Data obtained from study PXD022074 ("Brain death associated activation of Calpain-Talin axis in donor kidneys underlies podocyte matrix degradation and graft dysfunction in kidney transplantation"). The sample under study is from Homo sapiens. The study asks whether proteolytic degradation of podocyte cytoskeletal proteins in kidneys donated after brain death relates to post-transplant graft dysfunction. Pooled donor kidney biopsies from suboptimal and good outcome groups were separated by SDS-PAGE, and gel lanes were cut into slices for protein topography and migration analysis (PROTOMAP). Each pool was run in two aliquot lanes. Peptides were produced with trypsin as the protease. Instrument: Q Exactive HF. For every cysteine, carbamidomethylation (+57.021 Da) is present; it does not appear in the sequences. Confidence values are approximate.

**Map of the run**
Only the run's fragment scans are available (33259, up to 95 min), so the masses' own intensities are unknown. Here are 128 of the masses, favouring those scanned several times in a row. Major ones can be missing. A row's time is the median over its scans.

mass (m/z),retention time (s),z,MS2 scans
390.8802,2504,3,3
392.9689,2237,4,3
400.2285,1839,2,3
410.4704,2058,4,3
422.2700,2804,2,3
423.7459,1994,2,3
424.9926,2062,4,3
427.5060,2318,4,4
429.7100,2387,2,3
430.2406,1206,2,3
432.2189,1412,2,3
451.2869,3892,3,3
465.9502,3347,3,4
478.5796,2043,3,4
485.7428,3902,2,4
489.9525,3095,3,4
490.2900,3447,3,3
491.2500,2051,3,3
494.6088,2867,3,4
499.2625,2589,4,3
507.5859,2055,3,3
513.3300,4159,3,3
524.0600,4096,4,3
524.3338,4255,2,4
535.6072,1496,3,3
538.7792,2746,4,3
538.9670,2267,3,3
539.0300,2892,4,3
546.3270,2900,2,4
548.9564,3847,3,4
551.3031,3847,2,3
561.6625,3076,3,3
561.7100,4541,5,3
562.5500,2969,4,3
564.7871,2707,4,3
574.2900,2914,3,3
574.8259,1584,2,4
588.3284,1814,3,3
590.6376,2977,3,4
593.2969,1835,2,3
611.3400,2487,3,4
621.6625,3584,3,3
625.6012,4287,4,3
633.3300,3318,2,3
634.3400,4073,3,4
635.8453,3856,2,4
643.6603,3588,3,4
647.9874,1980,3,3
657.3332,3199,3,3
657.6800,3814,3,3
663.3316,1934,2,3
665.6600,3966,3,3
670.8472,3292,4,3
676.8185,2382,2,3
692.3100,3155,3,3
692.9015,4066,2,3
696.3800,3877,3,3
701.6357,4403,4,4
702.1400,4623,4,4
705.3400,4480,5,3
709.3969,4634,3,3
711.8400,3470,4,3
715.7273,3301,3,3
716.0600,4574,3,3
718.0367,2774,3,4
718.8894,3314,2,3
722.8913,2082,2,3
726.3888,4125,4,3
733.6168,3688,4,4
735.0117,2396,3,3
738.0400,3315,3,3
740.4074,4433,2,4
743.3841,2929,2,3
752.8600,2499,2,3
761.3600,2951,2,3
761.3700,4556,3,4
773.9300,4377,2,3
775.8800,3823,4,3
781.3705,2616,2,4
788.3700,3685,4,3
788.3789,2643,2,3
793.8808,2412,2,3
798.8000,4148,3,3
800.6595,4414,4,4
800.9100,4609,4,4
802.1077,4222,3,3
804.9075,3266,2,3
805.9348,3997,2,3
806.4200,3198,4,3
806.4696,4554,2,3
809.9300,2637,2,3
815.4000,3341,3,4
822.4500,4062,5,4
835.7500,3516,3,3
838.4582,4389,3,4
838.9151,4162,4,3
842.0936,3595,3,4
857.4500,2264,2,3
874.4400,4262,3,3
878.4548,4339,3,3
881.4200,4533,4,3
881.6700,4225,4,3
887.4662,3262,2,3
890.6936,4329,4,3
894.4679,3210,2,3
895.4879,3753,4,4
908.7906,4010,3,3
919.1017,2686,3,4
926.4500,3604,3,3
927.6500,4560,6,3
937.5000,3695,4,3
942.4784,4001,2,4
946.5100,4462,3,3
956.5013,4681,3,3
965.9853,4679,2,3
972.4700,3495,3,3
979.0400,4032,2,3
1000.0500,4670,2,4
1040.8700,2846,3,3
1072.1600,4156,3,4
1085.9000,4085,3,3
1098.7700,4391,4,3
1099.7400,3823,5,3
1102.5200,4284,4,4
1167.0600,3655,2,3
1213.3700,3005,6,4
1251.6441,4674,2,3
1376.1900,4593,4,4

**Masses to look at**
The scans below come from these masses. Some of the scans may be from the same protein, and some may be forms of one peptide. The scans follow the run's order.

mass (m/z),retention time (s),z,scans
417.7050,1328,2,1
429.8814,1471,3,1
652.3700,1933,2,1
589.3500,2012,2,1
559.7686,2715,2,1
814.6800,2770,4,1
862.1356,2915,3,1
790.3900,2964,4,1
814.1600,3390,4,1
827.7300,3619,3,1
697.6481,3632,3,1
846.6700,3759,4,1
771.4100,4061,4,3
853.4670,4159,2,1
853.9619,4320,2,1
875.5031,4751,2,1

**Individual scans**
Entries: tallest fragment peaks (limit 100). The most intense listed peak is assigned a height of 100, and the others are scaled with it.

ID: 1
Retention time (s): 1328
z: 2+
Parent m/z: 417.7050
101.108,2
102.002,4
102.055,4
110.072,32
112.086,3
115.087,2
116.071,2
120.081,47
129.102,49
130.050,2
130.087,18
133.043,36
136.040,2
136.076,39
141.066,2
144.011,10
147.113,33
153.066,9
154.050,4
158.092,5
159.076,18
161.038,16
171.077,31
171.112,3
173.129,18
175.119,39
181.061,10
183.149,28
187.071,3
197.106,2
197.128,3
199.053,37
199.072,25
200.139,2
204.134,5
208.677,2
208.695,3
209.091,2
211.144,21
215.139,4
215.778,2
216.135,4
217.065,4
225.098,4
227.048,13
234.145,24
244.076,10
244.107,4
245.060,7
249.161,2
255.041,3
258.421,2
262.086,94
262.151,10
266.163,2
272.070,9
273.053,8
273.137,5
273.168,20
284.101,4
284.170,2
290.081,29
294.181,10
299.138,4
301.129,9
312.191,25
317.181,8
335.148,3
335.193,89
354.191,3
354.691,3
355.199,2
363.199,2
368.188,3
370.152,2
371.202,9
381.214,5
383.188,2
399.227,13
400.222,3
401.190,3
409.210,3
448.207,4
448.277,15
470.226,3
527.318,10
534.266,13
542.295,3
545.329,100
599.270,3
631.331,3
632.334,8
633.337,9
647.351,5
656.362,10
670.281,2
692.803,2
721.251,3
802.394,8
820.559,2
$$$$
Match: CEPITSK, 99%
From: Exportin-7 (XPO7, Q9UIA9)
Peak identities: 147.113 y(1)+; 234.145 y(2)+; 335.193 y(3)+; 448.277 y(4)+; 545.329 y(5)+; 273.168 y(5)++; 290.081 b(2)+; 129.102 y(1)-H2O+; 130.087 y(1)-NH3+; 216.135 y(2)-H2O+; 317.181 y(3)-H2O+; 527.318 y(5)-H2O+; 656.362 y(6)-H2O+; 272.070 b(2)-H2O+; 670.281 b(6)-H2O+; 133.043 a(1)+; 262.086 a(2)+; 183.149 int PI-CO; 197.128 int IT-H2O; 211.144 int PI; 215.139 int IT; 294.181 int PIT-H2O; 312.191 int PIT; 399.227 int PITS; 101.108 imm. K; 102.055 imm. E

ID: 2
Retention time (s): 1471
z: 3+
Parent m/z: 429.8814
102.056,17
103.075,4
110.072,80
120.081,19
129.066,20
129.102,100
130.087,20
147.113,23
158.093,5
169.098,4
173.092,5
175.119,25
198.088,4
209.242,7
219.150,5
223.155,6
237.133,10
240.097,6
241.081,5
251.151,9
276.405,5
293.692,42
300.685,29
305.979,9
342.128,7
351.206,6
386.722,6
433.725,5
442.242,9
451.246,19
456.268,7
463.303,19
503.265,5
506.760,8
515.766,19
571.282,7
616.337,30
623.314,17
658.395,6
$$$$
Match: EQEEADIAARR, 99%
From: Sorbin and SH3 domain-containing protein 1 (SORBS1, Q9BX66)
Peak identities: 175.119 y(1)+; 293.692 y(5)++; 351.206 y(6)++; 386.722 y(7)++; 451.246 y(8)++; 515.766 y(9)++; 158.093 y(1)-NH3+; 456.268 y(4)-NH3+; 442.242 y(8)-H2O++; 506.760 y(9)-H2O++; 571.282 y(10)-NH3++; 240.097 b(2)-H2O+; 241.081 b(2)-NH3+; 102.056 a(1)+

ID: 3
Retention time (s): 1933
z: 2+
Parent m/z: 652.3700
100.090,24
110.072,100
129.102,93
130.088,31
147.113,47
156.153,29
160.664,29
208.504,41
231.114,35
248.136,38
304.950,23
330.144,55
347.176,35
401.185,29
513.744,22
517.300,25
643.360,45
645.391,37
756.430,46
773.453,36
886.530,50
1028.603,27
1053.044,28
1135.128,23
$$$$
Match: QFAAIQKEQLK, 99%
From: Ubiquitin conjugation factor E4 A (UBE4A, Q14139)
Peak identities: 147.113 y(1)+; 517.300 y(4)+; 645.391 y(5)+; 773.453 y(6)+; 886.530 y(7)+; 1028.603 y(9)+; 347.176 b(3)+; 129.102 y(1)-H2O+; 130.088 y(1)-NH3+; 756.430 y(6)-NH3+; 330.144 b(3)-NH3+; 401.185 b(4)-NH3+; 248.136 a(2)+; 643.360 precursor-H2O++

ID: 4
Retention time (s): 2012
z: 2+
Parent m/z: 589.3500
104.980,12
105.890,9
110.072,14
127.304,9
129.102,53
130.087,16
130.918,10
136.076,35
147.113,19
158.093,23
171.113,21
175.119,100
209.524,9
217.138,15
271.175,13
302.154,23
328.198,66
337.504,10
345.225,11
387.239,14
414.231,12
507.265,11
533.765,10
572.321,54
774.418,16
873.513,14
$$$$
Match: unidentified

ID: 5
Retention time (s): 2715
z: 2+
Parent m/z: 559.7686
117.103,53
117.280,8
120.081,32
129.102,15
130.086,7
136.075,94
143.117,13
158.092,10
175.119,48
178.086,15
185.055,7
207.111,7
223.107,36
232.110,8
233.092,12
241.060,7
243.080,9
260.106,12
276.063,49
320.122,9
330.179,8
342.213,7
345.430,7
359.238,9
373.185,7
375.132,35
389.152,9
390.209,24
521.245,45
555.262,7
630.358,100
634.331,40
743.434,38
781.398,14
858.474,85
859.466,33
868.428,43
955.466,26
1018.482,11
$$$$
Match: YSSFLMGASR, 99%
From: Sodium-dependent phosphate transport protein 4 (SLC17A3, O00476)
Peak identities: 175.119 y(1)+; 390.209 y(4)+; 521.245 y(5)+; 634.331 y(6)+; 781.398 y(7)+; 868.428 y(8)+; 955.466 y(9)+; 158.092 y(1)-NH3+; 373.185 y(4)-NH3+; 233.092 b(2)-H2O+; 320.122 b(3)-H2O+; 223.107 a(2)+; 120.081 imm. F; 136.075 imm. Y
Probably mixed in: VCDIAAELAR (2+, m/z 559.29): 260.106 b(2)+; 359.238 y(3)+; 375.132 b(3)+; 630.358 y(6)+; 743.434 y(7)+

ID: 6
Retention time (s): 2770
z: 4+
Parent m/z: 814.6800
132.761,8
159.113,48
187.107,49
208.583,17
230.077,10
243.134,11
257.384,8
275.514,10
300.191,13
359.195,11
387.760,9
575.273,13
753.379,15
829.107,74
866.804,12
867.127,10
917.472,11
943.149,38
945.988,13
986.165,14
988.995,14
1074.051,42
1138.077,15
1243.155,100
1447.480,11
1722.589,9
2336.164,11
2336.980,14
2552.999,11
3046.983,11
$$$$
Match: SVLEGGDIPLQGLSGLKRPSSSASTKDSESPR, 90%
From: Sorbin and SH3 domain-containing protein 1 (SORBS1, Q9BX66)
Peak identities: 359.195 y(3)+; 575.273 y(5)+; 988.995 y(19)++; 1074.051 y(21)++; 1138.077 y(22)++; 1243.155 y(24)++; 829.107 y(24)+++; 866.804 y(25)+++; 943.149 y(28)+++; 986.165 y(29)+++; 187.107 b(2)+; 300.191 b(3)+; 753.379 b(8)-H2O+; 159.113 a(2)+; 230.077 int GGD; 243.134 int LE

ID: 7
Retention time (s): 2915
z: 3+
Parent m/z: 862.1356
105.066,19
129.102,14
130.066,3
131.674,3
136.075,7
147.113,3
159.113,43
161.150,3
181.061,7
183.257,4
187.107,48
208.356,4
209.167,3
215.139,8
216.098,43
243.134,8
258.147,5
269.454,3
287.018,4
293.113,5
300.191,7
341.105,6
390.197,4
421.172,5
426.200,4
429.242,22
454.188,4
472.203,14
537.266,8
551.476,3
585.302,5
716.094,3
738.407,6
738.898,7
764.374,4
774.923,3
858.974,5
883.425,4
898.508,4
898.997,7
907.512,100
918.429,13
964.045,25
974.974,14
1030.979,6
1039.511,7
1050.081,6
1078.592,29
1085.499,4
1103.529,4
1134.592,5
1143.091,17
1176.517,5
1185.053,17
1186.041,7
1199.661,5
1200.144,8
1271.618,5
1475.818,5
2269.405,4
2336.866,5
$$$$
Against scan 6, the neutral mass is about 671.31 Da lighter. Shared peaks include scan 6's b(2)+ and b(3)+. Moved by the same mass, divided by the ion's charge: scan 6's y(21)++ to 738.407 (y(15)++ here), y(24)++ to 907.512 (y(18)++ here).
Match: SVLEGGDIPLQGLSGLKRPSSSASTK, 90%
From: Sorbin and SH3 domain-containing protein 1 (SORBS1, Q9BX66)
Peak identities: 147.113 y(1)+; 764.374 y(8)+; 1475.818 y(15)+; 738.407 y(15)++; 858.974 y(17)++; 907.512 y(18)++; 964.045 y(19)++; 1050.081 y(21)++; 1078.592 y(22)++; 1143.091 y(23)++; 1199.661 y(24)++; 187.107 b(2)+; 300.191 b(3)+; 429.242 b(4)+; 129.102 y(1)-H2O+; 898.508 y(18)-H2O++; 898.997 y(18)-NH3++; 1134.592 y(23)-NH3++; 159.113 a(2)+; 215.139 int LE-CO; 243.134 int LE; 258.147 int GLS

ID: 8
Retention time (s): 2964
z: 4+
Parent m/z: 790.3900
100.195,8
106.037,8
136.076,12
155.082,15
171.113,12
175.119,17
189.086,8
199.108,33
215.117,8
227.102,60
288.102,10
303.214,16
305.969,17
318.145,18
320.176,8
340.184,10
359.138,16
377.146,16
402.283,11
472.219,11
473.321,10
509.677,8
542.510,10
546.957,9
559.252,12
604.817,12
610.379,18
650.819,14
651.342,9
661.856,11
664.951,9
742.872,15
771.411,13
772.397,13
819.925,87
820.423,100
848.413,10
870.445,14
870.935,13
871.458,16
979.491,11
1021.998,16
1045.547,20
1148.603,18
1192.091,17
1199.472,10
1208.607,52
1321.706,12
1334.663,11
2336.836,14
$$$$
Match: MSSAISPTPEISSETPGYIYSSNFHAVKR with an M+2 precursor, 99%
From: a variant or close relative of Sorbin and SH3 domain-containing protein 1 (SORBS1, Q9BX66)
Peak identities: 175.119 y(1)+; 303.214 y(2)+; 402.283 y(3)+; 473.321 y(4)+; 610.379 y(5)+; 320.176 y(8)+++; 1045.547 y(9)+; 1208.607 y(10)+; 604.817 y(10)++; 1321.706 y(11)+; 742.872 y(12)++; 771.411 y(13)++; 819.925 y(14)++; 546.957 y(14)+++; 870.445 y(15)++; 1021.998 y(18)++; 377.146 b(4)+; 288.102 b(3)-H2O+; 359.138 b(4)-H2O+; 472.219 b(5)-H2O+; 559.252 b(6)-H2O+; 155.082 int PG; 171.113 int AV; 199.108 int PT; 227.102 int PE; 318.145 int PGY; 136.076 imm. Y; 820.423 y(14)++ iso1

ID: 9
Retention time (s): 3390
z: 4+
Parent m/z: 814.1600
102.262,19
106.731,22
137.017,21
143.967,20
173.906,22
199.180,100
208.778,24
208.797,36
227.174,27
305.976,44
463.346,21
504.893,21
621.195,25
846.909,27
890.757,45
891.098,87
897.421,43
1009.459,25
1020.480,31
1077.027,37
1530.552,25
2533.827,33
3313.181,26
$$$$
Match: LLLQDPGNHLIN(+0.98)MTSSTTLNLSADRDAGER, 50%
From: Ubiquitin conjugation factor E4 A (UBE4A, Q14139), if the peptide is right
Peak identities: 846.909 y(16)++; 897.421 y(17)++; 1020.480 y(19)++; 1077.027 y(20)++; 891.098 y(25)+++; 227.174 b(2)+; 199.180 a(2)+

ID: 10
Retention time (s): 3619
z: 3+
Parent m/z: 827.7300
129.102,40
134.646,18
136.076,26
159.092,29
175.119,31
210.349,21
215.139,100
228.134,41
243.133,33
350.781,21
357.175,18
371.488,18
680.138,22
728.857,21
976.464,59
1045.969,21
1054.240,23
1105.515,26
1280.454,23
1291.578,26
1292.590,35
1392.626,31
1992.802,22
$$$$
Match: ELLN(+0.98)VIQDYTWEDNSDEKIR, 65%; ELLNVIQDYTWEDNSDEKIR with an M+1 precursor, 15%; ELLNVIQ(+0.98)DYTWEDNSDEKIR, 10%
From: VPS35 endosomal protein-sorting factor-like (VPS35L, Q7Z3J2)
Peak identities, taking the likeliest candidate: 175.119 y(1)+; 976.464 y(8)+; 1105.515 y(9)+; 1291.578 y(10)+; 1392.626 y(11)+; 243.133 b(2)+; 215.139 a(2)+; 357.175 int IQD; 136.076 imm. Y; 159.092 imm. W; 1292.590 y(10)+ iso1

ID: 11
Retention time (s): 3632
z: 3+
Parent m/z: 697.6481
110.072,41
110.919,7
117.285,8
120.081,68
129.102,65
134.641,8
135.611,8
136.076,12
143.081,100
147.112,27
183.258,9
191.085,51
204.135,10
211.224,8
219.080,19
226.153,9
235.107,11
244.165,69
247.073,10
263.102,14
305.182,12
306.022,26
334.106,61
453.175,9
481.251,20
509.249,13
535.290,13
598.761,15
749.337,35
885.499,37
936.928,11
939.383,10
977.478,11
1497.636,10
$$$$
Match: SMDFIGMIKECDESGFPK, 90%
From: VPS35 endosomal protein-sorting factor-like (VPS35L, Q7Z3J2)
Peak identities: 147.112 y(1)+; 244.165 y(2)+; 535.290 y(5)+; 939.383 y(8)+; 598.761 y(10)++; 749.337 y(13)++; 936.928 y(16)++; 219.080 b(2)+; 334.106 b(3)+; 129.102 y(1)-H2O+; 226.153 y(2)-H2O+; 191.085 a(2)+; 235.107 int DF-CO; 247.073 int MD; 263.102 int DF; 120.081 imm. F

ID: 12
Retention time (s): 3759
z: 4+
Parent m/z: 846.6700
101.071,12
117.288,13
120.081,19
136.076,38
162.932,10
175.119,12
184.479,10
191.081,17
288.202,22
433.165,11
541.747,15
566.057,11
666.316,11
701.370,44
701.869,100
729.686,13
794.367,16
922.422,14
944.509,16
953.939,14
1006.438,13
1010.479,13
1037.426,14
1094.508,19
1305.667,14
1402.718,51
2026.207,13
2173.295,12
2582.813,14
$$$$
Match: TRLEELDDFEEGSQKELLNLTQQDYVNR with an M+1 precursor, 55%; TRLEELDDFEEGSQKELLN(+0.98)LTQQDYVNR, 5%
From: VPS35 endosomal protein-sorting factor-like (VPS35L, Q7Z3J2), if the peptide is right
Peak identities, taking the likeliest candidate: 175.119 y(1)+; 666.316 y(5)+; 794.367 y(6)+; 922.422 y(7)+; 953.939 b(16)++; 1010.479 b(17)++; 101.071 imm. Q; 120.081 imm. F; 136.076 imm. Y

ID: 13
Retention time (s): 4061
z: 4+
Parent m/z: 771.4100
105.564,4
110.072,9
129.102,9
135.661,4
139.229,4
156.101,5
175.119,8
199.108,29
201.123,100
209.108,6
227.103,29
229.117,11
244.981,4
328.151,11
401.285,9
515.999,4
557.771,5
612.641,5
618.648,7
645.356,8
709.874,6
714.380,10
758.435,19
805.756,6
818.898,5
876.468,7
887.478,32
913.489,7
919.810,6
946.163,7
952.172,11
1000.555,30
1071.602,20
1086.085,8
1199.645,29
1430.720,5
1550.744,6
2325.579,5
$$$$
Match: DLPETLNELHLDHN(+0.98)KIQAIELEDLLR, 45%; DLPETLNELHLDHNKIQAIELEDLLR with an M+1 precursor, 25%; DLPETLN(+0.98)ELHLDHNKIQAIELEDLLR, 10%
From: Biglycan (BGN, P21810), if the peptide is right
Peak identities, taking the likeliest candidate: 175.119 y(1)+; 401.285 y(3)+; 645.356 y(5)+; 758.435 y(6)+; 887.478 y(7)+; 1000.555 y(8)+; 1071.602 y(9)+; 1199.645 y(10)+; 1086.085 y(18)++; 919.810 y(23)+++; 952.172 y(24)+++; 714.380 y(24)++++; 229.117 b(2)+; 201.123 a(2)+; 199.108 int PE-CO; 227.103 int PE; 328.151 int PET; 110.072 imm. H

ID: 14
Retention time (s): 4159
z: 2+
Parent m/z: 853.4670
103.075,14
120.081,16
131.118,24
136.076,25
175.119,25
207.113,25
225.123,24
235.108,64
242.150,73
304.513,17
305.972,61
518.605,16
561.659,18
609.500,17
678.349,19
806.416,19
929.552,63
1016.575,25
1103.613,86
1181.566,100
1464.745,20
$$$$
Match: LQFDVSSPNGILLFR, 90%
From: Exportin-7 (XPO7, Q9UIA9)
Peak identities: 175.119 y(1)+; 929.552 y(8)+; 1016.575 y(9)+; 1103.613 y(10)+; 242.150 b(2)+; 225.123 b(2)-NH3+; 120.081 imm. F

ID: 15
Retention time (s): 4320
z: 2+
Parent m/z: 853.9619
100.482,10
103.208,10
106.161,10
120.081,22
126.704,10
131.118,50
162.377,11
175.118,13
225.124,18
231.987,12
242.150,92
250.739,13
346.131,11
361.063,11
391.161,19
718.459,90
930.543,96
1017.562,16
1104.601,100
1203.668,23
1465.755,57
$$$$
Against scan 14, the neutral mass is about 0.99 Da heavier. Recurring here: scan 14's b(2)+ and y(1)+. Moved by the same mass: that scan's y(8)+ to 930.543, y(9)+ to 1017.562, y(10)+ to 1104.601.
Match: LQFDVSSPN(+0.98)GILLFR, 98%
From: Exportin-7 (XPO7, Q9UIA9)
Peak identities: 175.118 y(1)+; 718.459 y(6)+; 930.543 y(8)+; 1017.562 y(9)+; 1104.601 y(10)+; 1203.668 y(11)+; 1465.755 y(13)+; 242.150 b(2)+; 225.124 b(2)-NH3+; 391.161 int QFD; 120.081 imm. F

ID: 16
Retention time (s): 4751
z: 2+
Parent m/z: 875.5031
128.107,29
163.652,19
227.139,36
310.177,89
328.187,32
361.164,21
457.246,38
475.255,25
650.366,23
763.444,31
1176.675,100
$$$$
Match: (+42.01)-LATFVTQALIQLYAR, 40%
From: Exportin-7 (XPO7, Q9UIA9), if the peptide is right
Peak identities: 650.366 y(5)+; 763.444 y(6)+; 1176.675 y(10)+; 227.139 b(2)+; 328.187 b(3)+; 475.255 b(4)+; 310.177 b(3)-H2O+; 457.246 b(4)-H2O+; 128.107 a(1)+

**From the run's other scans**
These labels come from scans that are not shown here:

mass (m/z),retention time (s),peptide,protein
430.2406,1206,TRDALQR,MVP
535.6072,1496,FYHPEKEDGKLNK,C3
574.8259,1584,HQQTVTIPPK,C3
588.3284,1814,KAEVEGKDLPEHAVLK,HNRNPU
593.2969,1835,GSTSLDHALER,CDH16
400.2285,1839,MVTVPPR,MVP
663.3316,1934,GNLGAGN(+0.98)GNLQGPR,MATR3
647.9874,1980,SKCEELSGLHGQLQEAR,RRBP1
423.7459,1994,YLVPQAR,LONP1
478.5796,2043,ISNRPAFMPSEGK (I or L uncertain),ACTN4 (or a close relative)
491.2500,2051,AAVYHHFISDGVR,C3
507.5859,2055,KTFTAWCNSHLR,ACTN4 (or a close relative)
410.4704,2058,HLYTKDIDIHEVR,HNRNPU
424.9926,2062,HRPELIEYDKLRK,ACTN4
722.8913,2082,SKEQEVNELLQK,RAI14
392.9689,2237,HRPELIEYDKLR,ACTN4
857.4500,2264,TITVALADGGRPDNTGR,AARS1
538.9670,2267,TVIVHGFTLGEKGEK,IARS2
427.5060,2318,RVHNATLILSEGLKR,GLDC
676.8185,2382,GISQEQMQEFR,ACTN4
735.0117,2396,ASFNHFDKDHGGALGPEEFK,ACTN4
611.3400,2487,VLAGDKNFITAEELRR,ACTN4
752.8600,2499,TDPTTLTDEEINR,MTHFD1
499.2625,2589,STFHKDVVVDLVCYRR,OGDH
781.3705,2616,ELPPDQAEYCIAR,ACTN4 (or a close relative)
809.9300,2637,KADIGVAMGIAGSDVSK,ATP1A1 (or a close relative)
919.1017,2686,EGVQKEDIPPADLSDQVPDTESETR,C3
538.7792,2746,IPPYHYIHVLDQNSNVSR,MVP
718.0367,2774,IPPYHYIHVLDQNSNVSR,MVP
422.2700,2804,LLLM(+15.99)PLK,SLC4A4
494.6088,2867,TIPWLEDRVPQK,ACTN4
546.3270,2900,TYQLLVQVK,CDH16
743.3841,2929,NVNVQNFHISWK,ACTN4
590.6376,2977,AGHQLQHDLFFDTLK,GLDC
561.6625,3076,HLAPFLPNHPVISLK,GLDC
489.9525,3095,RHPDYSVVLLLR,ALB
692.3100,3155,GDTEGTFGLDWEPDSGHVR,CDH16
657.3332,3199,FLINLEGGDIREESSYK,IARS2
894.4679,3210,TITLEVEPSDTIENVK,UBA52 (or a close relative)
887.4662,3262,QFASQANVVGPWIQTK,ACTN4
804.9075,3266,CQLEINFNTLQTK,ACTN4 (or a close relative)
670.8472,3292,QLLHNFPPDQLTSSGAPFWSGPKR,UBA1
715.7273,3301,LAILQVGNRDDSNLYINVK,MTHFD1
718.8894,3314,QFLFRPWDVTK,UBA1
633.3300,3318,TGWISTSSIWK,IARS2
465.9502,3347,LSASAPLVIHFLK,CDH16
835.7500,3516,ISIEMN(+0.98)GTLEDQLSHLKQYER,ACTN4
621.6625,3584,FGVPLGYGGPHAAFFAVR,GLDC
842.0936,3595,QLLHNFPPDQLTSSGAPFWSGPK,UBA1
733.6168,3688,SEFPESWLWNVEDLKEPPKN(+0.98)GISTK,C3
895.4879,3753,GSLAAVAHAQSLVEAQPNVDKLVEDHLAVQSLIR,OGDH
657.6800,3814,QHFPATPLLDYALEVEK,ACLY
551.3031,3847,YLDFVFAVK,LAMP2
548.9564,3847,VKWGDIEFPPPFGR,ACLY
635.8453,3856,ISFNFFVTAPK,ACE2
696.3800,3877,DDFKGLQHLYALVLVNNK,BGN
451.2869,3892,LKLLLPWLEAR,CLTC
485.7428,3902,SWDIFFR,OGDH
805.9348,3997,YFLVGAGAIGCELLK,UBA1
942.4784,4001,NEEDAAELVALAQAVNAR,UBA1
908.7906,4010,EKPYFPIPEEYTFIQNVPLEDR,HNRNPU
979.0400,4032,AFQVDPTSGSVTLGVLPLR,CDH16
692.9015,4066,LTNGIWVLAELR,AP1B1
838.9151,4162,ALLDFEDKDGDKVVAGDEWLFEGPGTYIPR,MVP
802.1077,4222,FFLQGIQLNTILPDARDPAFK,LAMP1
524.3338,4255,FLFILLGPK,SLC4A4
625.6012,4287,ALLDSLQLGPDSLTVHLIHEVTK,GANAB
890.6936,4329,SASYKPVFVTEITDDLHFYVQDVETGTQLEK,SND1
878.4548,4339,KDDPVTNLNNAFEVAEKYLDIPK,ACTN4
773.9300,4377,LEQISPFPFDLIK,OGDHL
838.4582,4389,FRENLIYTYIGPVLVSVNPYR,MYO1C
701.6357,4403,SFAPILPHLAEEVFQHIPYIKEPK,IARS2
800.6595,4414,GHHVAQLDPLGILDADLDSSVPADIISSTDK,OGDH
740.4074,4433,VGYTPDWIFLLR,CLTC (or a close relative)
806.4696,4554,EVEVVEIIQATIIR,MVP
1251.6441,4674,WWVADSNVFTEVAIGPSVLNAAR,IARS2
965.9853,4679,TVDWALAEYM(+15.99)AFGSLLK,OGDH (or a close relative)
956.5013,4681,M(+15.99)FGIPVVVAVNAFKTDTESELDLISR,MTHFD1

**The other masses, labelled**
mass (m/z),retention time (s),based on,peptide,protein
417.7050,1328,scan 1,CEPITSK,XPO7
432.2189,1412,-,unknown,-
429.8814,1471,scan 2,EQEEADIAARR,SORBS1
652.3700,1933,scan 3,QFAAIQKEQLK,UBE4A
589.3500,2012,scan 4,unknown,-
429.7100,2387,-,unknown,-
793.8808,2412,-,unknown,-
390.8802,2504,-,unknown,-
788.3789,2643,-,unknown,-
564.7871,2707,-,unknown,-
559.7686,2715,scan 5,YSSFLMGASR,SLC17A3
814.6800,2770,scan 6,SVLEGGDIPLQGLSGLKRPSSSASTKDSESPR,SORBS1
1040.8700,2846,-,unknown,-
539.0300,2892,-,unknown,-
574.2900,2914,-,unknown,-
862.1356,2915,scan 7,SVLEGGDIPLQGLSGLKRPSSSASTK,SORBS1
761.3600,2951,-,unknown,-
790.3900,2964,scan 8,MSSAISPTPEISSETPGYIYSSNFHAVKR with an M+2 precursor,a variant or close relative of SORBS1
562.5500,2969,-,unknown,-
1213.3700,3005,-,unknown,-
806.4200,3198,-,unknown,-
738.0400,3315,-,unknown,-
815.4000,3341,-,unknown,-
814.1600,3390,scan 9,LLLQDPGNHLIN(+0.98)MTSSTTLNLSADRDAGER (only a guess),"UBE4A, if the peptide is right"
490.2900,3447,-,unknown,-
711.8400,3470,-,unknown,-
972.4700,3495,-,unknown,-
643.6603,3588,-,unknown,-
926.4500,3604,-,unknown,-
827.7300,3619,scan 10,ELLN(+0.98)VIQDYTWEDNSDEKIR (uncertain),VPS35L
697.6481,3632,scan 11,SMDFIGMIKECDESGFPK,VPS35L
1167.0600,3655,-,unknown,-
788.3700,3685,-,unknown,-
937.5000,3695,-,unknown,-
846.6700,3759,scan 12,TRLEELDDFEEGSQKELLNLTQQDYVNR with an M+1 precursor (uncertain),"VPS35L, if the peptide is right"
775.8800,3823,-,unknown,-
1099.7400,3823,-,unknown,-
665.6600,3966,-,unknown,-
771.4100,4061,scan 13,DLPETLNELHLDHN(+0.98)KIQAIELEDLLR (only a guess),"BGN, if the peptide is right"
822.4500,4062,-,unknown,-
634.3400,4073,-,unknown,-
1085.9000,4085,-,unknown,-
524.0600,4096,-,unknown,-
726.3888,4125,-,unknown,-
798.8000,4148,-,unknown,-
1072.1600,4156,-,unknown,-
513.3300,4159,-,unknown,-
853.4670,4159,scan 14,LQFDVSSPNGILLFR,XPO7
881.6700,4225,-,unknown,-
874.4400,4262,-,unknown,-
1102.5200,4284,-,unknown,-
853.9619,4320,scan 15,LQFDVSSPN(+0.98)GILLFR,XPO7
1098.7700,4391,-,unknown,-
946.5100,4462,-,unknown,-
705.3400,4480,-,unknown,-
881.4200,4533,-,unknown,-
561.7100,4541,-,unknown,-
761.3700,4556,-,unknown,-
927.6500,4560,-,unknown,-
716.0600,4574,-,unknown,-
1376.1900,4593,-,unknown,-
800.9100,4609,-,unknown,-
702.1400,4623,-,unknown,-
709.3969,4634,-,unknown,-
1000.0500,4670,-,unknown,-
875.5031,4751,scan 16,(+42.01)-LATFVTQALIQLYAR (only a guess),"XPO7, if the peptide is right"

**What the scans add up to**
- Scans 1, 14 and 15: 2 peptides of Exportin-7 (XPO7, Q9UIA9). These scans cover residues 606-612 and 786-800 of its 1087 residues. Scan 16 may belong here too.
- Scans 2, 6, 7 and 8: 4 peptides of Sorbin and SH3 domain-containing protein 1 (SORBS1, Q9BX66) or of its close relatives.
- Scans 10 and 11: 2 peptides of VPS35 endosomal protein-sorting factor-like (VPS35L, Q7Z3J2). These scans cover residues 444-461 and 800-819 of its 963 residues. Scan 12 may belong here too.